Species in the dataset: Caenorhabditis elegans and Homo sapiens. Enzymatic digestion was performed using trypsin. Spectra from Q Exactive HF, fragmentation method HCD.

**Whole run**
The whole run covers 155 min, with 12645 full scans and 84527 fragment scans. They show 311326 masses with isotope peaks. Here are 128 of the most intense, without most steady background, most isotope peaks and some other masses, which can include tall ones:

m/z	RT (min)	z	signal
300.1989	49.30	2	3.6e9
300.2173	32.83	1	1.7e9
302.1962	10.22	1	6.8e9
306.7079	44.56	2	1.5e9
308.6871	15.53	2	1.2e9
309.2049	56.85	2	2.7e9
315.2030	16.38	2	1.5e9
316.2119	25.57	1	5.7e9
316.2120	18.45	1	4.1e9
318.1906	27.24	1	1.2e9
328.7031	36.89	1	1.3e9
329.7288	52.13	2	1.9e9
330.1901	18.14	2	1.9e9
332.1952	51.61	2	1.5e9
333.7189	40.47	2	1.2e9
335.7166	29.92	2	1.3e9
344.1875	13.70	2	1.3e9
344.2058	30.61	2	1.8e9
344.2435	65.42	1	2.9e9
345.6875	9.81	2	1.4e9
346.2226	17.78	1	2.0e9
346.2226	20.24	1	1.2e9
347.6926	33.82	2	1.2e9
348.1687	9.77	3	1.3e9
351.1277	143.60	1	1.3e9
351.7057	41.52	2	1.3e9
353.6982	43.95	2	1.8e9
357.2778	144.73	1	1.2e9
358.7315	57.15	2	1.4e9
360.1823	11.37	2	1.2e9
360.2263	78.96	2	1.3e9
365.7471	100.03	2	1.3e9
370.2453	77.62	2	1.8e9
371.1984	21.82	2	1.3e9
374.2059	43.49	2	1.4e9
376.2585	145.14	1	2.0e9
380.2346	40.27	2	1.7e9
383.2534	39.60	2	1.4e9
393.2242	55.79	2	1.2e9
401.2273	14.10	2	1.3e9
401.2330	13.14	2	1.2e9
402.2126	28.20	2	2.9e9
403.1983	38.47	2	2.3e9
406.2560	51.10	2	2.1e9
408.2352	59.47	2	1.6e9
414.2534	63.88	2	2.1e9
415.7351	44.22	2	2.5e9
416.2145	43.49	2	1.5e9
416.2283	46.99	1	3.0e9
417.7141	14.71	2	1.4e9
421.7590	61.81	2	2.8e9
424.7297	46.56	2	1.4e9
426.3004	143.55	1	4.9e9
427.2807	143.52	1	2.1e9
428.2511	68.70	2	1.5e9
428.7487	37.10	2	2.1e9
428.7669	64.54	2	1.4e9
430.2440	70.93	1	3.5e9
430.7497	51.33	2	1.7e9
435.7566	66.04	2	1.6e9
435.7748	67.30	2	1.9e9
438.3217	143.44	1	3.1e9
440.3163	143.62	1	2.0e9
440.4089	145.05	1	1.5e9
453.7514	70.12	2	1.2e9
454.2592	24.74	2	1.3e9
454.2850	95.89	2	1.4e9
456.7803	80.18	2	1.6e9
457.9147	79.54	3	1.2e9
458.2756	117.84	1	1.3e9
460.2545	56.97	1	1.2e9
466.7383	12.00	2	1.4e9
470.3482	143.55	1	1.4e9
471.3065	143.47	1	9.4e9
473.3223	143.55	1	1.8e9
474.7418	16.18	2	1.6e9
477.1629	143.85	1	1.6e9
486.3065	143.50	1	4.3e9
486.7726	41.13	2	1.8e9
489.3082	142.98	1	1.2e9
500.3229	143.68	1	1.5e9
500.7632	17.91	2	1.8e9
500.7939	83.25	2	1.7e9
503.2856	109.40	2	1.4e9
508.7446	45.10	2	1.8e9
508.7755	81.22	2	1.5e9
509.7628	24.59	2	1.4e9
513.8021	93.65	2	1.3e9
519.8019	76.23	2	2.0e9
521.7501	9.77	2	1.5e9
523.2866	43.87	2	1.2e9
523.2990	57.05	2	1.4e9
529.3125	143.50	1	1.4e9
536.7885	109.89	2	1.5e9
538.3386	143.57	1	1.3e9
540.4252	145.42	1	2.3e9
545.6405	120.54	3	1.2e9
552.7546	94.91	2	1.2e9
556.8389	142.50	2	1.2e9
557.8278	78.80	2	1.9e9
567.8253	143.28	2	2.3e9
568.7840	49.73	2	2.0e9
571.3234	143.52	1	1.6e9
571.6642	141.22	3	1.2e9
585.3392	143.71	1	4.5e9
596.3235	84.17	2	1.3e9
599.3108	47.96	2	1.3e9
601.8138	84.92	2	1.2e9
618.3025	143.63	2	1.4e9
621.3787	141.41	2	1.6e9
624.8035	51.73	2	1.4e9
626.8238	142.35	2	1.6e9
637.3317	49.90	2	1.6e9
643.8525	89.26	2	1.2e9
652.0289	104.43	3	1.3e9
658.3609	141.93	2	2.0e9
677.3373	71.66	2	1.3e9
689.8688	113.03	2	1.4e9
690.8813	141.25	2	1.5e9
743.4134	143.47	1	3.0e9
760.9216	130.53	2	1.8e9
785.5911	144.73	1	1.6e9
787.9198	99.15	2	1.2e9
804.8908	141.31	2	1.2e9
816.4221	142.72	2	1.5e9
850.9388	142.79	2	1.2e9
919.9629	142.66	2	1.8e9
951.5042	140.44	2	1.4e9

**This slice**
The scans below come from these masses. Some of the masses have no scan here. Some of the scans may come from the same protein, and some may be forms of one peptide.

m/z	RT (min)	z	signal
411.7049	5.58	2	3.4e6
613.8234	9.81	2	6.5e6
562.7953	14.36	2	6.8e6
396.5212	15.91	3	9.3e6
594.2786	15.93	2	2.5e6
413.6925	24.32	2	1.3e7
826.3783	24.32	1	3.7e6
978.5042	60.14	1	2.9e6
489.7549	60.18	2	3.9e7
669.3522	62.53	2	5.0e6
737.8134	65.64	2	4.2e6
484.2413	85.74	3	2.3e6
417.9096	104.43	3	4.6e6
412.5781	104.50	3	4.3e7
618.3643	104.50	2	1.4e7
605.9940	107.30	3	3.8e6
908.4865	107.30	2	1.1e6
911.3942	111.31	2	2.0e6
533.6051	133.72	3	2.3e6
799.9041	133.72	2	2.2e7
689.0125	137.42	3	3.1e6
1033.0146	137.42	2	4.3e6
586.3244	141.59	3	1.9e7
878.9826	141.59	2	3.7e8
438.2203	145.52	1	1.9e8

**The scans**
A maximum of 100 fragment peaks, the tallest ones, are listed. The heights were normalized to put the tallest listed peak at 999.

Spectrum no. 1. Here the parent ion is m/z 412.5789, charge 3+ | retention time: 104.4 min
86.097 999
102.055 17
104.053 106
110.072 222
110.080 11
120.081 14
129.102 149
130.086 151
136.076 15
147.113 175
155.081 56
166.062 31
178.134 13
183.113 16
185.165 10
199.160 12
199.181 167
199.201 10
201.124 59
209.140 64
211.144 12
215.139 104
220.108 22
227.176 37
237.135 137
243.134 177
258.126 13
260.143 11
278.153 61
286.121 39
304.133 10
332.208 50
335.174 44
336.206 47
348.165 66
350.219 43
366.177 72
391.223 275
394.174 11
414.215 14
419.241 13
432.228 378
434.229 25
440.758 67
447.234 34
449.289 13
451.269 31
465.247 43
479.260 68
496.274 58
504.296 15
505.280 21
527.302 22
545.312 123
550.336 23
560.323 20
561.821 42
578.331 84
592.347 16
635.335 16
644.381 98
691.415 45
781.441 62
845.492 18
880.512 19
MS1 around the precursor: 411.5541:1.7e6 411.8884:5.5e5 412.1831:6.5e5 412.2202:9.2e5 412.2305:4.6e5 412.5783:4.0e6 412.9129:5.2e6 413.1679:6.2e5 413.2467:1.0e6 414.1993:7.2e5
Peptide: ILEVHVLPGMK (0.99)
From: DNaJ domain (Prokaryotic heat shock protein) (dnj-19, O16303)
Fragment matches: {"147.113": "y1", "278.153": "y2", "335.174": "y3", "432.228": "y4", "545.312": "y5", "644.381": "y6", "781.441": "y7", "391.223": "y7^2", "880.512": "y8", "440.758": "y8^2", "505.280": "y9^2", "561.821": "y10^2", "227.176": "b2", "592.347": "b5", "691.415": "b6", "129.102": "y1-H2O", "130.086": "y1-NH3", "260.143": "y2-H2O", "414.215": "y4-H2O", "496.274": "y9-H2O^2", "199.181": "a2", "155.081": "int(PG)", "209.140": "int(VH-CO)", "211.144": "int(LP)", "215.139": "int(LE-CO)", "237.135": "int(VH)", "243.134": "int(LE)", "286.121": "int(PGM)", "336.206": "int(VHV)", "348.165": "int(EVH-H2O)", "350.219": "int(HVL)", "366.177": "int(EVH)", "449.289": "int(VHVL)", "465.247": "int(EVHV)", "479.260": "int(LEVH)", "86.097": "immonium L/I", "102.055": "immonium E", "104.053": "immonium M", "110.072": "immonium H"}

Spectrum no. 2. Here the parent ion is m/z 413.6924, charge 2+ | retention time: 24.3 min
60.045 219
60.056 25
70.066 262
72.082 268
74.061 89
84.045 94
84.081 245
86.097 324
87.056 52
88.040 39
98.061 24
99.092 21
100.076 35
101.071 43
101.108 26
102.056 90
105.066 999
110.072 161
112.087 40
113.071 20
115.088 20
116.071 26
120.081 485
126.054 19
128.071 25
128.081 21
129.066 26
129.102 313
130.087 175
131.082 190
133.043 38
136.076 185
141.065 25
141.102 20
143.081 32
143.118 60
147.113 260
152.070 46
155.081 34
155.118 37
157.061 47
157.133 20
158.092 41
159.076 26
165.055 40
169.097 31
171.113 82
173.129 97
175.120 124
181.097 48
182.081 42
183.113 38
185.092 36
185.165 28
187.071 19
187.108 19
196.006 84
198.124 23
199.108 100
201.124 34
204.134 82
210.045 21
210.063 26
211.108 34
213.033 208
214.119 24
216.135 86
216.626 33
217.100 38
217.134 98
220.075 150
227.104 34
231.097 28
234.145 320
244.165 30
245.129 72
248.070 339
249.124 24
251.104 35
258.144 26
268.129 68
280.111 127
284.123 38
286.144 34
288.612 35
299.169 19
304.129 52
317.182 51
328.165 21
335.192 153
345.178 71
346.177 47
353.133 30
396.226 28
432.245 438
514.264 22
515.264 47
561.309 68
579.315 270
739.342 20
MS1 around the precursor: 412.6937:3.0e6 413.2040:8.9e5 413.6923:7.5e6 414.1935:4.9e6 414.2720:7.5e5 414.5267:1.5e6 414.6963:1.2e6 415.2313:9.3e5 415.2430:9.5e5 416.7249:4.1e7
Peptide: SC(+57.02)FPTSK (0.99)
From: DNaJ domain (Prokaryotic heat shock protein) (dnj-19, O16303)
Fragment matches: {"147.113": "y1", "234.145": "y2", "335.192": "y3", "432.245": "y4", "216.626": "y4^2", "579.315": "y5", "739.342": "y6", "248.070": "b2", "129.102": "y1-H2O", "130.087": "y1-NH3", "216.135": "y2-H2O", "317.182": "y3-H2O", "60.045": "a1", "220.075": "a2", "328.165": "int(FPT-H2O)", "346.177": "int(FPT)", "70.066": "immonium P", "74.061": "immonium T", "84.081": "immonium K-NH3", "101.108": "immonium K", "120.081": "immonium F", "133.043": "immonium C(cam)"}

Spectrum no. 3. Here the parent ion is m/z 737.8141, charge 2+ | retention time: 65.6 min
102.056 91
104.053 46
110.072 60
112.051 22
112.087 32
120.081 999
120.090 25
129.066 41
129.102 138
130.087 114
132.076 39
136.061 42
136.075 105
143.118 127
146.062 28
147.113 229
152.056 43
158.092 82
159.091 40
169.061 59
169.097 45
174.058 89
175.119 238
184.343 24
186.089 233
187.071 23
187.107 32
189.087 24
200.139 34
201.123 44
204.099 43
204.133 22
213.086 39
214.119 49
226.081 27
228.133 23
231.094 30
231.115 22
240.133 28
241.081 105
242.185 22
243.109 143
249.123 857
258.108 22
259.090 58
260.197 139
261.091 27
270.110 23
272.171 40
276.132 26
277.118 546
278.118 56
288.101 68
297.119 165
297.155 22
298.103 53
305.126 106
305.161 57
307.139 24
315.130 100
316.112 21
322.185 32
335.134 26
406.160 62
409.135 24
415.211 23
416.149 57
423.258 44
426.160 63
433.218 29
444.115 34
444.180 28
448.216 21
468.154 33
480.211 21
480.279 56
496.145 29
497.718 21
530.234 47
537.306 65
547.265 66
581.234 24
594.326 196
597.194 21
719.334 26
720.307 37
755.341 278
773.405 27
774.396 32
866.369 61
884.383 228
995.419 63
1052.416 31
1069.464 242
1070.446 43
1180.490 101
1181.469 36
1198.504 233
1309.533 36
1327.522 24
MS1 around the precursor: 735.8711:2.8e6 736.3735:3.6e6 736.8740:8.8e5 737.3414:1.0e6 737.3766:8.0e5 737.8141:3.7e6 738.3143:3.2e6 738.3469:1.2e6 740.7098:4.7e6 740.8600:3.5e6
Peptide: not identified

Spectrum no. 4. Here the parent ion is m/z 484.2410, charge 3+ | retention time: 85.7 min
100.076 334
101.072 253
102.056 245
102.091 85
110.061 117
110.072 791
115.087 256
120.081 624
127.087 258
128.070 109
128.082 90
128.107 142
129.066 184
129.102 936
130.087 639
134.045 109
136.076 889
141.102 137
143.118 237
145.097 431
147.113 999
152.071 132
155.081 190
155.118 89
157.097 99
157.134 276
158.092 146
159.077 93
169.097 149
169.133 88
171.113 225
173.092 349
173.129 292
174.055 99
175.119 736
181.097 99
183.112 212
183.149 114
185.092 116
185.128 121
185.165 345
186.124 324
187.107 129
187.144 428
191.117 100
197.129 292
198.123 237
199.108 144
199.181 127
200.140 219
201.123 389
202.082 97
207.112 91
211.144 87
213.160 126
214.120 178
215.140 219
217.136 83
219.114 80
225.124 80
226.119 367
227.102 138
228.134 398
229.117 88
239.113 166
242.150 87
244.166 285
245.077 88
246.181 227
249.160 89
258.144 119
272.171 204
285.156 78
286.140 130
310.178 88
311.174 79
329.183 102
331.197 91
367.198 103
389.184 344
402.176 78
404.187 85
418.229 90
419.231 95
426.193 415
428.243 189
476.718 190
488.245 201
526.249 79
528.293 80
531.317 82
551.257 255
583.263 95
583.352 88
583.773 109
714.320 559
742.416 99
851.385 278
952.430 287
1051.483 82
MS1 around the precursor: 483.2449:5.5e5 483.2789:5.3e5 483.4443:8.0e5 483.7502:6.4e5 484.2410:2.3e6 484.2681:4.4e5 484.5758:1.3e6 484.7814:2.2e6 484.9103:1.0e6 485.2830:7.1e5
Peptide: ATINVTHYFNDR (0.99)
From: Host cell factor homolog hcf-1 (hcf-1, G5EC23)
Fragment matches: {"175.119": "y1", "404.187": "y3", "551.257": "y4", "714.320": "y5", "851.385": "y6", "426.193": "y6^2", "952.430": "y7", "476.718": "y7^2", "1051.483": "y8", "526.249": "y8^2", "583.263": "y9^2", "389.184": "y9^3", "173.092": "b2", "158.092": "y1-NH3", "155.081": "b2-H2O", "145.097": "a2", "311.174": "int(TIN-H2O)", "329.183": "int(TIN)", "402.176": "int(THY)", "110.072": "immonium H", "120.081": "immonium F", "136.076": "immonium Y"}

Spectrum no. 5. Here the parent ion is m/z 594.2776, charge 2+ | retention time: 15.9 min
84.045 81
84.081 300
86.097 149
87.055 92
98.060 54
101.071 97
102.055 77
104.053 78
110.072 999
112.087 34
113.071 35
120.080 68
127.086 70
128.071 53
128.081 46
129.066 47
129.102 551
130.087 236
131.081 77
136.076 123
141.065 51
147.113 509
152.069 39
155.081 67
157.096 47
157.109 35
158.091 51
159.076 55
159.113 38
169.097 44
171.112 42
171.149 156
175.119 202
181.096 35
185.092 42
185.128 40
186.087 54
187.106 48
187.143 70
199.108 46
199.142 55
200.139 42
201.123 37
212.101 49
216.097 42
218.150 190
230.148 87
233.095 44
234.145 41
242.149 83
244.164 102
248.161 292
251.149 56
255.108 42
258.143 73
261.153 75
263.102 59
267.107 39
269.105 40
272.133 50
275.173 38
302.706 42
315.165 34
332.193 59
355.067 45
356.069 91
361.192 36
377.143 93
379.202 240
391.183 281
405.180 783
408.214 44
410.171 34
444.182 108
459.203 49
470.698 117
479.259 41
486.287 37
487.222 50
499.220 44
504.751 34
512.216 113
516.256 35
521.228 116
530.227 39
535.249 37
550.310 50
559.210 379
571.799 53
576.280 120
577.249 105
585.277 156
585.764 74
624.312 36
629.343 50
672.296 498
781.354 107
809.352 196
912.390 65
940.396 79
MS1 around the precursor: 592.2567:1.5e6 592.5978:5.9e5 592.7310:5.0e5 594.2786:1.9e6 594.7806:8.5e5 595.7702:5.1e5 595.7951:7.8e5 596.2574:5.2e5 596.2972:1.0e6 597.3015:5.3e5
Peptide: RDGDDLHMTK (0.99)
From: DNaJ domain (Prokaryotic heat shock protein) (dnj-19, O16303)
Fragment matches: {"147.113": "y1", "248.161": "y2", "379.202": "y3", "516.256": "y4", "629.343": "y5", "272.133": "b2", "444.182": "b4", "559.210": "b5", "672.296": "b6", "809.352": "b7", "405.180": "b7^2", "940.396": "b8", "470.698": "b8^2", "521.228": "b9^2", "129.102": "y1-H2O", "130.087": "y1-NH3", "230.148": "y2-H2O", "361.192": "y3-H2O", "255.108": "b2-NH3", "512.216": "b9-H2O^2", "781.354": "a7", "585.277": "prec-H2O^2", "585.764": "prec-NH3^2", "233.095": "int(MT)", "251.149": "int(LH)", "269.105": "int(HM)", "84.081": "immonium K-NH3", "86.097": "immonium L/I", "104.053": "immonium M", "110.072": "immonium H", "112.087": "immonium R-NH3"}

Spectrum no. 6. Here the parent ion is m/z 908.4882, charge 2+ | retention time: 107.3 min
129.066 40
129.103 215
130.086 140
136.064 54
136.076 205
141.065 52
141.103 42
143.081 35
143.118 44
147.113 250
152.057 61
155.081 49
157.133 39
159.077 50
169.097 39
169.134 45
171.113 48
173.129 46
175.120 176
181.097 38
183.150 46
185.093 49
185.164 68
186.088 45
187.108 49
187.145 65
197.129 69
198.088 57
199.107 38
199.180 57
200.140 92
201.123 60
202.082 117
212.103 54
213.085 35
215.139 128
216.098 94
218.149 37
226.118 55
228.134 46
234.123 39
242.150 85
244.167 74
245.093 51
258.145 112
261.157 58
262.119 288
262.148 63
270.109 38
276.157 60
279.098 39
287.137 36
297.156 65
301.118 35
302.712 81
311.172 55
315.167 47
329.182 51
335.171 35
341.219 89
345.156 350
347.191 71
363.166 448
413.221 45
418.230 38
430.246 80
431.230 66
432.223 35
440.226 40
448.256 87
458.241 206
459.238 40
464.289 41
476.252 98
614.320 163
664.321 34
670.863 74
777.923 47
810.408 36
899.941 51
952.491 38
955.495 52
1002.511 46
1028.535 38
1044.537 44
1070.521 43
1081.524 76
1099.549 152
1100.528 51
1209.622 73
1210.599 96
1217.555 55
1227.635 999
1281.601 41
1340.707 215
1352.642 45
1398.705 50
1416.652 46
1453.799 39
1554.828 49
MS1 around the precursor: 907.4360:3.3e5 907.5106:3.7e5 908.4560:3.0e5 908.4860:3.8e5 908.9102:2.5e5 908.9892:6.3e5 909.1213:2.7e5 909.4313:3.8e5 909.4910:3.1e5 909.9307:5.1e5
Peptide: FNTILPQAIRDEAAEK (0.99)
From: Small ribosomal subunit protein uS14m (mrps-14, P49391)
Fragment matches: {"147.113": "y1", "276.157": "y2", "347.191": "y3", "418.230": "y4", "1002.511": "y9", "1227.635": "y11", "614.320": "y11^2", "1340.707": "y12", "670.863": "y12^2", "1453.799": "y13", "777.923": "y14^2", "262.119": "b2", "363.166": "b3", "476.252": "b4", "129.103": "y1-H2O", "130.086": "y1-NH3", "258.145": "y2-H2O", "329.182": "y3-H2O", "1209.622": "y11-H2O", "1210.599": "y11-NH3", "245.093": "b2-NH3", "345.156": "b3-H2O", "458.241": "b4-H2O", "234.123": "a2", "335.171": "a3", "448.256": "a4", "143.081": "int(AA)", "187.145": "int(TI-CO)", "197.129": "int(TI-H2O)", "198.088": "int(NT-H2O)", "215.139": "int(TI)", "216.098": "int(NT)", "226.118": "int(PQ)", "297.156": "int(PQA)"}

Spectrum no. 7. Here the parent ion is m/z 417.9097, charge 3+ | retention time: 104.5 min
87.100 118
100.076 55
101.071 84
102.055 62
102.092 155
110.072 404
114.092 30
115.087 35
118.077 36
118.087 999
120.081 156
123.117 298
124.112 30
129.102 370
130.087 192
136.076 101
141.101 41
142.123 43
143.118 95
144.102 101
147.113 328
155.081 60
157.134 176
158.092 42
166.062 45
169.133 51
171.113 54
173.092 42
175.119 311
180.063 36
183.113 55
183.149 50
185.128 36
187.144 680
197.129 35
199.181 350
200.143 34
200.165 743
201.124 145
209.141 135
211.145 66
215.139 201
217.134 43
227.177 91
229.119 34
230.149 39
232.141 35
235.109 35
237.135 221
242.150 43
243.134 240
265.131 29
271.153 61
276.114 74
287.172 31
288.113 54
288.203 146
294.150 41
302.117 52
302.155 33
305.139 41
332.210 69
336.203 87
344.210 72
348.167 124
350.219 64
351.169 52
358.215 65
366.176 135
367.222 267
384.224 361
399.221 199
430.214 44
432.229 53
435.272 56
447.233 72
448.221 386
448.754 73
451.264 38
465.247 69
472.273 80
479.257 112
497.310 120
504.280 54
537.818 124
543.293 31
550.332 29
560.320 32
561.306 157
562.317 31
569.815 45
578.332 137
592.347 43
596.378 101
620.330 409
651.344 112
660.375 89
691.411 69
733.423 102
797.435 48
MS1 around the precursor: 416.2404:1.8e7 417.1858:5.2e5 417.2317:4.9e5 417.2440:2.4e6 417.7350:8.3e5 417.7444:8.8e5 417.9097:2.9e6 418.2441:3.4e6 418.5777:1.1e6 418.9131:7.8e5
Against scan 1, the neutral mass is about 15.99 Da heavier. Shared peaks include that scan's b2, b5, b6 and y1. Moved by the same mass: that scan's y2 to 294.150, y3 to 351.169, y4 to 448.221, y5 to 561.306, y6 to 660.375.
Peptide: ILEVHVLPGM(+15.99)K (0.99)
From: DNaJ domain (Prokaryotic heat shock protein) (dnj-19, O16303)
Fragment matches: {"147.113": "y1", "294.150": "y2", "351.169": "y3", "448.221": "y4", "561.306": "y5", "660.375": "y6", "797.435": "y7", "399.221": "y7^2", "448.754": "y8^2", "569.815": "y10^2", "227.177": "b2", "592.347": "b5", "691.411": "b6", "129.102": "y1-H2O", "130.087": "y1-NH3", "230.149": "y2-CH4SO", "287.172": "y3-CH4SO", "384.224": "y4-CH4SO", "430.214": "y4-H2O", "497.310": "y5-CH4SO", "596.378": "y6-CH4SO", "367.222": "y7-CH4SO^2", "537.818": "y10-CH4SO^2", "199.181": "a2", "302.117": "int(PGM(+15.99))", "336.203": "int(VHV)", "348.167": "int(EVH-H2O)", "350.219": "int(HVL)", "366.176": "int(EVH)", "465.247": "int(EVHV)", "102.055": "immonium E", "110.072": "immonium H"}

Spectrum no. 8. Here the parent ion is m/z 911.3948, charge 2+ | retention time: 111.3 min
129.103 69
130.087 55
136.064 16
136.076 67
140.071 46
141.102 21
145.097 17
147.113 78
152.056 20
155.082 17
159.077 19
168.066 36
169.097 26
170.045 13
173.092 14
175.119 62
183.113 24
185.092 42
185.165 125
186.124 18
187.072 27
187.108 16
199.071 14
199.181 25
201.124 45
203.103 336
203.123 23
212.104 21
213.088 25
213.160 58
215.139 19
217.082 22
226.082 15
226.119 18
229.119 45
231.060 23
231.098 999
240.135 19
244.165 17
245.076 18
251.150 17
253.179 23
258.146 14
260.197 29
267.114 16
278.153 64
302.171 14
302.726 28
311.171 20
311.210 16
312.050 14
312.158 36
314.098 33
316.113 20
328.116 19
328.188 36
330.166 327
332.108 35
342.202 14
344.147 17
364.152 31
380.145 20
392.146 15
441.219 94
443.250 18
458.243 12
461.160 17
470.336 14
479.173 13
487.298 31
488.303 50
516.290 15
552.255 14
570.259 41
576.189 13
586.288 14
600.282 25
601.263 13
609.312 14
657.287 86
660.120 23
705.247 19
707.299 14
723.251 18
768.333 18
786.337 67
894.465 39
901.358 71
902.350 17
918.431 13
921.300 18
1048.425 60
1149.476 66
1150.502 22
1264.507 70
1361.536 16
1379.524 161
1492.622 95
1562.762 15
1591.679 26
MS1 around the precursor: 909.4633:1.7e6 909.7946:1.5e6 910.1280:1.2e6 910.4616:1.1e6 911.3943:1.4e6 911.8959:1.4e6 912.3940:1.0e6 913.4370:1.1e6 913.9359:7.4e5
Peptide: TEVIDDTFDESEYMK (0.99)
From: 39S ribosomal protein L55, mitochondrial (mrpl-55, Q9TYJ8)
Fragment matches: {"147.113": "y1", "278.153": "y2", "441.219": "y3", "570.259": "y4", "657.287": "y5", "786.337": "y6", "901.358": "y7", "1048.425": "y8", "1149.476": "y9", "1264.507": "y10", "1379.524": "y11", "1492.622": "y12", "1591.679": "y13", "231.098": "b2", "330.166": "b3", "443.250": "b4", "129.103": "y1-H2O", "130.087": "y1-NH3", "552.255": "y4-H2O", "768.333": "y6-H2O", "1361.536": "y11-H2O", "213.088": "b2-H2O", "312.158": "b3-H2O", "203.103": "a2", "302.171": "a3", "185.165": "int(VI-CO)", "199.071": "int(DT-H2O)", "201.124": "int(EV-CO)", "213.160": "int(VI)", "217.082": "int(DT)", "229.119": "int(EV)", "231.060": "int(DD)", "245.076": "int(DE)", "314.098": "int(DDT-H2O)", "328.188": "int(VID)", "332.108": "int(DDT)", "342.202": "int(EVI)", "344.147": "int(IDD)", "364.152": "int(DTF)", "380.145": "int(SEY)", "392.146": "int(FDE)", "136.076": "immonium Y"}

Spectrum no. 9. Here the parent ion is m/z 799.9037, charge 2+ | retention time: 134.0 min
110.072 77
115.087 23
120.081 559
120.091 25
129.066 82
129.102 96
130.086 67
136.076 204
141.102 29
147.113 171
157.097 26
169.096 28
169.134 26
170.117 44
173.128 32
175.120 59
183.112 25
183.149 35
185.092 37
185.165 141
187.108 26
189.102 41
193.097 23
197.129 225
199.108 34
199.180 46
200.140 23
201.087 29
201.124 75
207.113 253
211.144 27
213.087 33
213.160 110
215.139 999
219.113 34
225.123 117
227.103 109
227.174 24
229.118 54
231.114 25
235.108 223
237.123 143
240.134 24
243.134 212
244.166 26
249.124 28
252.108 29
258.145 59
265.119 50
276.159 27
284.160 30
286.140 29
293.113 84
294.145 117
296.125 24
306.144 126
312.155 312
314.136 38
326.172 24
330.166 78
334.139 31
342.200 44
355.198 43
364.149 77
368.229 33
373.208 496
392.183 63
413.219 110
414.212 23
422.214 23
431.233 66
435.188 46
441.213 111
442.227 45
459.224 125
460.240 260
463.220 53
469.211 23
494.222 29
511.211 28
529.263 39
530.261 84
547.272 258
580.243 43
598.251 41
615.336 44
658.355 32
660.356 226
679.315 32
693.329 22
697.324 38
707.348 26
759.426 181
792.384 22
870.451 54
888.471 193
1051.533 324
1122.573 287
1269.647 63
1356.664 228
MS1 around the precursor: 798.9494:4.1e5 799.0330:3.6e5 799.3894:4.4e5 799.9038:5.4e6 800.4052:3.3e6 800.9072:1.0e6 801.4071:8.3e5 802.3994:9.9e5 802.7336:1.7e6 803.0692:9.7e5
Peptide: EISFAYEVLSSPEK (0.99)
From: DNaJ domain (Prokaryotic heat shock protein) (dnj-19, O16303)
Fragment matches: {"147.113": "y1", "276.159": "y2", "373.208": "y3", "460.240": "y4", "547.272": "y5", "660.356": "y6", "759.426": "y7", "888.471": "y8", "1051.533": "y9", "1122.573": "y10", "1269.647": "y11", "1356.664": "y12", "243.134": "b2", "330.166": "b3", "129.102": "y1-H2O", "130.086": "y1-NH3", "258.145": "y2-H2O", "355.198": "y3-H2O", "442.227": "y4-H2O", "529.263": "y5-H2O", "870.451": "y8-H2O", "225.123": "b2-H2O", "312.155": "b3-H2O", "459.224": "b4-H2O", "530.261": "b5-H2O", "693.329": "b6-H2O", "215.139": "a2", "157.097": "int(SP-CO)", "173.128": "int(IS-CO)", "183.112": "int(IS-H2O)", "185.092": "int(SP)", "185.165": "int(VL-CO)", "199.108": "int(PE-CO)", "201.124": "int(IS)", "207.113": "int(SF-CO)", "213.160": "int(VL)", "219.113": "int(FA)", "227.103": "int(PE)", "229.118": "int(EV)", "235.108": "int(SF)", "265.119": "int(YE-CO)", "293.113": "int(YE)", "296.125": "int(SPE-H2O)", "306.144": "int(SFA)", "314.136": "int(SPE)", "342.200": "int(EVL)", "364.149": "int(AYE)", "392.183": "int(YEV)", "463.220": "int(AYEV)", "469.211": "int(SFAY)", "120.081": "immonium F", "136.076": "immonium Y"}

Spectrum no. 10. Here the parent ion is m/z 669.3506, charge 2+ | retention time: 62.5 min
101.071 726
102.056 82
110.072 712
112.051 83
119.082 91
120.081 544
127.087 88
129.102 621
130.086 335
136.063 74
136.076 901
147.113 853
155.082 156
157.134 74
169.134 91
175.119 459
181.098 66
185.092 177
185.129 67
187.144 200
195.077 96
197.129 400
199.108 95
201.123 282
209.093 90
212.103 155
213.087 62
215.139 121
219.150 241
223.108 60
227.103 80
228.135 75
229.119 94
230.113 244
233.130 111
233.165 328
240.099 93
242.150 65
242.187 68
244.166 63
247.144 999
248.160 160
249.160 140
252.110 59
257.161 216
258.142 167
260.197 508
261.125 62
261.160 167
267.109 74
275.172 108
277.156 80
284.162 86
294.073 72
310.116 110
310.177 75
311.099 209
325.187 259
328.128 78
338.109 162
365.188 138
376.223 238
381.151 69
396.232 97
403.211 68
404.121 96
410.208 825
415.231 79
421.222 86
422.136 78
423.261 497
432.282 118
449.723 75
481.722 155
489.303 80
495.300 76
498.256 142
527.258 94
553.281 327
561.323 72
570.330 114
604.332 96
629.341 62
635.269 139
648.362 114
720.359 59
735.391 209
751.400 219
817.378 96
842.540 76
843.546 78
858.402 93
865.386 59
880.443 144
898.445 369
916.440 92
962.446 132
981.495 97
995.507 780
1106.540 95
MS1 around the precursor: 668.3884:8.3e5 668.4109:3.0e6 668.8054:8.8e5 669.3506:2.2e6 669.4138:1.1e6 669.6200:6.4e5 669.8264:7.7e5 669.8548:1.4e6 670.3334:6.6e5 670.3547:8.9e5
Peptide: ITQPYSSEALTK (0.99)
From: Small ribosomal subunit protein uS14m (mrps-14, P49391)
Fragment matches: {"147.113": "y1", "248.160": "y2", "432.282": "y4", "561.323": "y5", "648.362": "y6", "735.391": "y7", "898.445": "y8", "449.723": "y8^2", "995.507": "y9", "498.256": "y9^2", "215.139": "b2", "129.102": "y1-H2O", "130.086": "y1-NH3", "880.443": "y8-H2O", "1106.540": "y10-NH3", "553.281": "y10-H2O^2", "197.129": "b2-H2O", "325.187": "b3-H2O", "187.144": "a2", "635.269": "int(PYSSEA)", "101.071": "immonium Q", "102.056": "immonium E", "136.076": "immonium Y"}

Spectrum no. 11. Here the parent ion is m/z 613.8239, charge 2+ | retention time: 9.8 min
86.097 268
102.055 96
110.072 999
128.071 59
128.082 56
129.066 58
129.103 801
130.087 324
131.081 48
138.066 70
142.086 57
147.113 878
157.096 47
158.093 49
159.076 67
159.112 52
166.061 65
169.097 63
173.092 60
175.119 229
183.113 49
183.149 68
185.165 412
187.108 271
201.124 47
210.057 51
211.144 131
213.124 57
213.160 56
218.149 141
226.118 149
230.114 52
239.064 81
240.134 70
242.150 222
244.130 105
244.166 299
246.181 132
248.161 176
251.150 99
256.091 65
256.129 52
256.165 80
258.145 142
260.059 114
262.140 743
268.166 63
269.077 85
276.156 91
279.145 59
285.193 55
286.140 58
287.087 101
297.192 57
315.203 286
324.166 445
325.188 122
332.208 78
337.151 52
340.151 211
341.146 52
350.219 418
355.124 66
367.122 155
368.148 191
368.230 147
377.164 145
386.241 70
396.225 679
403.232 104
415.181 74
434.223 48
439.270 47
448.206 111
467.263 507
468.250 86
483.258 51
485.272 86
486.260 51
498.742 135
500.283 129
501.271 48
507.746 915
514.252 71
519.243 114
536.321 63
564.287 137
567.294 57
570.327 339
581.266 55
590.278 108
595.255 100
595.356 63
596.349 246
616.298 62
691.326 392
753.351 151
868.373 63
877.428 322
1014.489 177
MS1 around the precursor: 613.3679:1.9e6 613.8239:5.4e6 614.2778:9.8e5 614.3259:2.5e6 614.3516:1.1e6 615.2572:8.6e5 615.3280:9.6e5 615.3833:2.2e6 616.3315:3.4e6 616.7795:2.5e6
Peptide: VIHK(+58.01)TAAADDK (0.75)
From: Transcription factor BTF3 homolog (icd-1, Q18885), if the peptide is right
Fragment matches: {"147.113": "y1", "262.140": "y2", "377.164": "y3", "448.206": "y4", "519.243": "y5", "590.278": "y6", "691.326": "y7", "877.428": "y8", "1014.489": "y9", "507.746": "y9^2", "564.287": "y10^2", "213.160": "b2", "350.219": "b3", "536.321": "b4", "483.258": "b9^2", "129.103": "y1-H2O", "130.087": "y1-NH3", "244.130": "y2-H2O", "498.742": "y9-H2O^2", "332.208": "b3-H2O", "185.165": "a2", "173.092": "int(TA)", "251.150": "int(IH)", "324.166": "int(HK(+58.01))", "86.097": "immonium L/I", "110.072": "immonium H"}

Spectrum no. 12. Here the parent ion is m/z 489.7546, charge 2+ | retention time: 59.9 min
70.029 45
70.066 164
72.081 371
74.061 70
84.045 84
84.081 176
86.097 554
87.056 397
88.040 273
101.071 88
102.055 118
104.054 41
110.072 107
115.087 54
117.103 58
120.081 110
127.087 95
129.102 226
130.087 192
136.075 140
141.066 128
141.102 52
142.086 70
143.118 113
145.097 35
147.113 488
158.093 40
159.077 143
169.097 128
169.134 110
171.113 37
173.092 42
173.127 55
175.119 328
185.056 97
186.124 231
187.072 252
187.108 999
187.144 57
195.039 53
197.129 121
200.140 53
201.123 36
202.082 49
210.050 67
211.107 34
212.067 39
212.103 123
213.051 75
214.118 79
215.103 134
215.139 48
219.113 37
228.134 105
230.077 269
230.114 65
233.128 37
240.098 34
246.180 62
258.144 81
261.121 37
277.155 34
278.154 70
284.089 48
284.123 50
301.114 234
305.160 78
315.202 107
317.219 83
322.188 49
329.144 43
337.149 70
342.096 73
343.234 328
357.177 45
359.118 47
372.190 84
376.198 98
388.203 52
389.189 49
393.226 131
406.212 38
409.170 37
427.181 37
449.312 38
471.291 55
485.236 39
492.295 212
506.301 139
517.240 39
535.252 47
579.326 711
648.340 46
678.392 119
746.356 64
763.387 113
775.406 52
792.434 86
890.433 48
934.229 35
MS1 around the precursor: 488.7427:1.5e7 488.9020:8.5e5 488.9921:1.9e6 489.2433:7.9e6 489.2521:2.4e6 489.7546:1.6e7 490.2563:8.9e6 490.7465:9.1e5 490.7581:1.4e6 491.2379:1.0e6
Peptide: ADNVSVAFR (0.99)
From: Long-chain-fatty-acid--CoA ligase (acs-13, Q9N302)
Fragment matches: {"175.119": "y1", "322.188": "y2", "393.226": "y3", "492.295": "y4", "579.326": "y5", "678.392": "y6", "792.434": "y7", "187.072": "b2", "301.114": "b3", "158.093": "y1-NH3", "305.160": "y2-NH3", "376.198": "y3-NH3", "775.406": "y7-NH3", "890.433": "y8-NH3", "284.089": "b3-NH3", "159.077": "a2", "258.144": "int(SVA)", "329.144": "int(DNV)", "72.081": "immonium V", "87.056": "immonium N", "88.040": "immonium D", "120.081": "immonium F"}

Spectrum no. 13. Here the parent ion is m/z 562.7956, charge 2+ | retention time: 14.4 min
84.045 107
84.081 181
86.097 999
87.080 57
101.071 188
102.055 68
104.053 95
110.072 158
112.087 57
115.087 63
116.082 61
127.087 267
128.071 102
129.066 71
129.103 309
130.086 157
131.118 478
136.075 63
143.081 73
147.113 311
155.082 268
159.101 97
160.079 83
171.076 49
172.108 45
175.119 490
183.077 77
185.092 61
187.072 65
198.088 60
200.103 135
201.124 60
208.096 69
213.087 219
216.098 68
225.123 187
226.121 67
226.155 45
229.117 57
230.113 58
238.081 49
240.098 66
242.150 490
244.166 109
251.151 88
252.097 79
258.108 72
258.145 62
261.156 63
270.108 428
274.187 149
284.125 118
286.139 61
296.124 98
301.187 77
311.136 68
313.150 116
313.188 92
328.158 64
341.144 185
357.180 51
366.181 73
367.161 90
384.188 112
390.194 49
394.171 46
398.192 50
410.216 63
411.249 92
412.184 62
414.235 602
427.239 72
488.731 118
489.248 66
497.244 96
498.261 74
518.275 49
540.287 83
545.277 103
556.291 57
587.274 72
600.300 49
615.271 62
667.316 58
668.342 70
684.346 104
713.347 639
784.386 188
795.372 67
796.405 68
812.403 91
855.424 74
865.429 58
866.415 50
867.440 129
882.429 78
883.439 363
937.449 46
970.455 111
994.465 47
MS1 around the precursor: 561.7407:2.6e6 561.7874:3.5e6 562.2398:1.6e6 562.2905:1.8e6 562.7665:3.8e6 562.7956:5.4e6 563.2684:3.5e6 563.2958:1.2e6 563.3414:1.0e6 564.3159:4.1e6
Peptide: LQAQQEH(+15.99)VR (0.75)
From: Transcription factor BTF3 homolog (icd-1, Q18885), if the peptide is right
Fragment matches: {"175.119": "y1", "274.187": "y2", "427.239": "y3", "684.346": "y5", "812.403": "y6", "883.439": "y7", "242.150": "b2", "313.188": "b3", "410.216": "y3-NH3", "667.316": "y5-NH3", "795.372": "y6-NH3", "398.192": "y6-NH3^2", "865.429": "y7-H2O", "866.415": "y7-NH3", "994.465": "y8-NH3", "497.244": "y8-H2O^2", "225.123": "b2-NH3", "84.045": "immonium E-H2O", "86.097": "immonium L/I", "101.071": "immonium Q", "102.055": "immonium E", "110.072": "immonium H", "112.087": "immonium R-NH3"}

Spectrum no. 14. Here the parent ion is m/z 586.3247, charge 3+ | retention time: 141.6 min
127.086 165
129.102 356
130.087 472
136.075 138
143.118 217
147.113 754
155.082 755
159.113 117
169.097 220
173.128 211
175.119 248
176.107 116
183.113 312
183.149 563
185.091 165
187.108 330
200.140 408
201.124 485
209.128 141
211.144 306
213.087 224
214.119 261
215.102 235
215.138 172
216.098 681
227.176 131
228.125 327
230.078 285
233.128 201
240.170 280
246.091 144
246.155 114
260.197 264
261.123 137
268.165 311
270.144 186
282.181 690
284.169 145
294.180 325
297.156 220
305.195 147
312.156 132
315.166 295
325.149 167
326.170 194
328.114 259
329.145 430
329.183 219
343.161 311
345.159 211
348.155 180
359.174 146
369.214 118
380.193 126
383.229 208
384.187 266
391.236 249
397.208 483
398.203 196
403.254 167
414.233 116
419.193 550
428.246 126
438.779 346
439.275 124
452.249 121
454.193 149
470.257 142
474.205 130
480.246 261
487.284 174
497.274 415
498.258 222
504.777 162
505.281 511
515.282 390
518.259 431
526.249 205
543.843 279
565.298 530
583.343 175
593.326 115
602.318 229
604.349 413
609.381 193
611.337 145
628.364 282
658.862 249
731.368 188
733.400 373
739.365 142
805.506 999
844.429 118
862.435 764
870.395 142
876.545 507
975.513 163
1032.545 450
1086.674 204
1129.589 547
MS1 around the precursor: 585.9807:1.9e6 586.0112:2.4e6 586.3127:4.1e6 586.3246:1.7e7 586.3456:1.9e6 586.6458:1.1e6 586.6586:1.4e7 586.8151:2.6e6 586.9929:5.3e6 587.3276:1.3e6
Peptide: LSVTNIPGIEEVNMIK (0.99)
From: Transcription factor BTF3 homolog (icd-1, Q18885)
Fragment matches: {"147.113": "y1", "260.197": "y2", "391.236": "y3", "505.281": "y4", "604.349": "y5", "733.400": "y6", "862.435": "y7", "975.513": "y8", "1032.545": "y9", "1129.589": "y10", "565.298": "y10^2", "201.124": "b2", "515.282": "b5", "628.364": "b6", "129.102": "y1-H2O", "130.087": "y1-NH3", "844.429": "y7-H2O", "183.113": "b2-H2O", "282.181": "b3-H2O", "383.229": "b4-H2O", "497.274": "b5-H2O", "498.258": "b5-NH3", "611.337": "b6-NH3", "173.128": "a2", "487.284": "a5", "268.165": "int(IPG)", "297.156": "int(VTN-H2O)", "315.166": "int(VTN)", "325.149": "int(EVN-H2O)", "329.183": "int(TNI)", "343.161": "int(EVN)", "345.159": "int(VNM)", "359.174": "int(NMI)", "397.208": "int(PGIE)", "474.205": "int(EVNM)", "526.249": "int(PGIEE)"}

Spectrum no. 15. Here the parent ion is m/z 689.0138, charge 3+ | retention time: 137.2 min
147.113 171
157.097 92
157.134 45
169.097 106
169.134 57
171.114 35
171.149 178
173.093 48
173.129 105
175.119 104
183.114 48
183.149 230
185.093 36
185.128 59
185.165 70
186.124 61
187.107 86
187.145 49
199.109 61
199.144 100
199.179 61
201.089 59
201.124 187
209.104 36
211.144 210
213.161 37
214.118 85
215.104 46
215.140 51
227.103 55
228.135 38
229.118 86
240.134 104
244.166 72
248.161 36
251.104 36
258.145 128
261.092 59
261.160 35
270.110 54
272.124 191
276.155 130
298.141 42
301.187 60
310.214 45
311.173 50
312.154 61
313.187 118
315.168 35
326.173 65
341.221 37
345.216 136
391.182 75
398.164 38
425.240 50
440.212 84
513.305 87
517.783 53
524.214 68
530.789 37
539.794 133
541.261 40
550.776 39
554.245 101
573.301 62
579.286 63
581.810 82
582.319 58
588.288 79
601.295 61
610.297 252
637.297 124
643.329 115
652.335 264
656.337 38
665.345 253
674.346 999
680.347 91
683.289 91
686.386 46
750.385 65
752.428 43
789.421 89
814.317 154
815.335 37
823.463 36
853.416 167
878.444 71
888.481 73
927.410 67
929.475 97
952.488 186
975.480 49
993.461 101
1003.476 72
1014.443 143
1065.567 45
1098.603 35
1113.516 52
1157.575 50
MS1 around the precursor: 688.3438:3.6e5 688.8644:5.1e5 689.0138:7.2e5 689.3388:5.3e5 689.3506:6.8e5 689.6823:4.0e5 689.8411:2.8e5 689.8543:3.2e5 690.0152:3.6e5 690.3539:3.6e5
Peptide: VVNVTPAAAEVSLMEYDEK (0.99)
From: DNaJ domain (Prokaryotic heat shock protein) (dnj-19, O16303)
Fragment matches: {"147.113": "y1", "276.155": "y2", "391.182": "y3", "554.245": "y4", "683.289": "y5", "927.410": "y7", "1014.443": "y8", "1113.516": "y9", "199.144": "b2", "313.187": "b3", "513.305": "b5", "752.428": "b8", "823.463": "b9", "258.145": "y2-H2O", "171.149": "a2"}

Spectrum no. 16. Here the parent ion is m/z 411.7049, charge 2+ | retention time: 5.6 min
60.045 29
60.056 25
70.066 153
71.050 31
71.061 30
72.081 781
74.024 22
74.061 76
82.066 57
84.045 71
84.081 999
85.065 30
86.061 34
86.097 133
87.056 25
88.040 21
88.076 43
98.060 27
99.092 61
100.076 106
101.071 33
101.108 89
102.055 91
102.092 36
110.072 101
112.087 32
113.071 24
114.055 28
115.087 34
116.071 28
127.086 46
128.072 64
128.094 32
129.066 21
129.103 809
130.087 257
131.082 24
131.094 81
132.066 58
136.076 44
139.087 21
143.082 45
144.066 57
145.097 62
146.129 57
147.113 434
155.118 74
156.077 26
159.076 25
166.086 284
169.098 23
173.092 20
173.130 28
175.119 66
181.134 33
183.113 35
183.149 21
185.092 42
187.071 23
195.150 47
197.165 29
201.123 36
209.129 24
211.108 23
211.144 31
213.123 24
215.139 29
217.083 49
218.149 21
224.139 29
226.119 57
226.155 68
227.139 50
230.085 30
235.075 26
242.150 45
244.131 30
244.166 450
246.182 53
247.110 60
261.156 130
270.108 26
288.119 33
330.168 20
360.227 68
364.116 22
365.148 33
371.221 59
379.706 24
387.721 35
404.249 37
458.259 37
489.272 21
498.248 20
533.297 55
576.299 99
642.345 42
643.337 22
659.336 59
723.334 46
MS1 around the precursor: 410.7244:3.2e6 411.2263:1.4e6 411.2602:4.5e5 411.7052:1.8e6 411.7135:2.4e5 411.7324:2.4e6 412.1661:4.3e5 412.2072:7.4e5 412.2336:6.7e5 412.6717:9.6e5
Peptide: VM(+15.99)SEVNK (0.99)
From: Long-chain-fatty-acid--CoA ligase (acs-13, Q9N302)
Fragment matches: {"147.113": "y1", "261.156": "y2", "360.227": "y3", "489.272": "y4", "576.299": "y5", "723.334": "y6", "247.110": "b2", "129.103": "y1-H2O", "130.087": "y1-NH3", "244.131": "y2-NH3", "659.336": "y6-CH4SO", "183.113": "b2-CH4SO", "379.706": "prec-CH4SO^2", "364.116": "int(M(+15.99)SE)", "60.045": "immonium S", "72.081": "immonium V", "84.045": "immonium E-H2O", "84.081": "immonium K-NH3", "87.056": "immonium N", "101.108": "immonium K", "102.055": "immonium E"}

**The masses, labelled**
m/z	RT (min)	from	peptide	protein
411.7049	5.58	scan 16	VM(+15.99)SEVNK	acs-13
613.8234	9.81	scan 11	VIHK(+58.01)TAAADDK (uncertain)	icd-1, if the peptide is right
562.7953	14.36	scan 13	LQAQQEH(+15.99)VR (uncertain)	icd-1, if the peptide is right
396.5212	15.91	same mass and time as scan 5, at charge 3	RDGDDLHMTK	dnj-19
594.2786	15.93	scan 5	RDGDDLHMTK	dnj-19
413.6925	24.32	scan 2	SC(+57.02)FPTSK	dnj-19
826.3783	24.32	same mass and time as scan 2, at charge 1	SC(+57.02)FPTSK	dnj-19
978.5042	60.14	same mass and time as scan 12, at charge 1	ADNVSVAFR	acs-13
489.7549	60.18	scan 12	ADNVSVAFR	acs-13
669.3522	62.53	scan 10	ITQPYSSEALTK	mrps-14
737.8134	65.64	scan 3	unknown	-
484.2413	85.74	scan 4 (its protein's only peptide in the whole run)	ATINVTHYFNDR	hcf-1 (rests on one peptide)
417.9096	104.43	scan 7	ILEVHVLPGM(+15.99)K	dnj-19
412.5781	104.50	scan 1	ILEVHVLPGMK	dnj-19
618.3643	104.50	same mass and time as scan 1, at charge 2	ILEVHVLPGMK	dnj-19
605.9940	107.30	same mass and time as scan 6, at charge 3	FNTILPQAIRDEAAEK	mrps-14
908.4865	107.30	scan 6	FNTILPQAIRDEAAEK	mrps-14
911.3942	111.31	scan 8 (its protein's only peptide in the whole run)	TEVIDDTFDESEYMK	mrpl-55 (rests on one peptide)
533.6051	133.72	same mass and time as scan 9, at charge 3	EISFAYEVLSSPEK	dnj-19
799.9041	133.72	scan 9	EISFAYEVLSSPEK	dnj-19
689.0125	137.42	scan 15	VVNVTPAAAEVSLMEYDEK	dnj-19
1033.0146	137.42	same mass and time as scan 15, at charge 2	VVNVTPAAAEVSLMEYDEK	dnj-19
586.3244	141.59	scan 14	LSVTNIPGIEEVNMIK	icd-1
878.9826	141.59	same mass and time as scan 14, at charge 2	LSVTNIPGIEEVNMIK	icd-1
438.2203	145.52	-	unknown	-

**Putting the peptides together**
- Scans 1, 2, 5, 7, 9 and 15: 5 peptides of DNaJ domain (Prokaryotic heat shock protein) (dnj-19, O16303). These scans cover residues 54-67, 242-252, 289-298 and 381-406 of its 439 residues.
- Scans 6 and 10: 2 peptides of Small ribosomal subunit protein uS14m (mrps-14, P49391). These scans cover residues 65-76 and 130-145 of its 199 residues.
- Scans 12 and 16: 2 peptides of Long-chain-fatty-acid--CoA ligase (acs-13, Q9N302). These scans cover residues 153-161 and 398-404 of its 719 residues.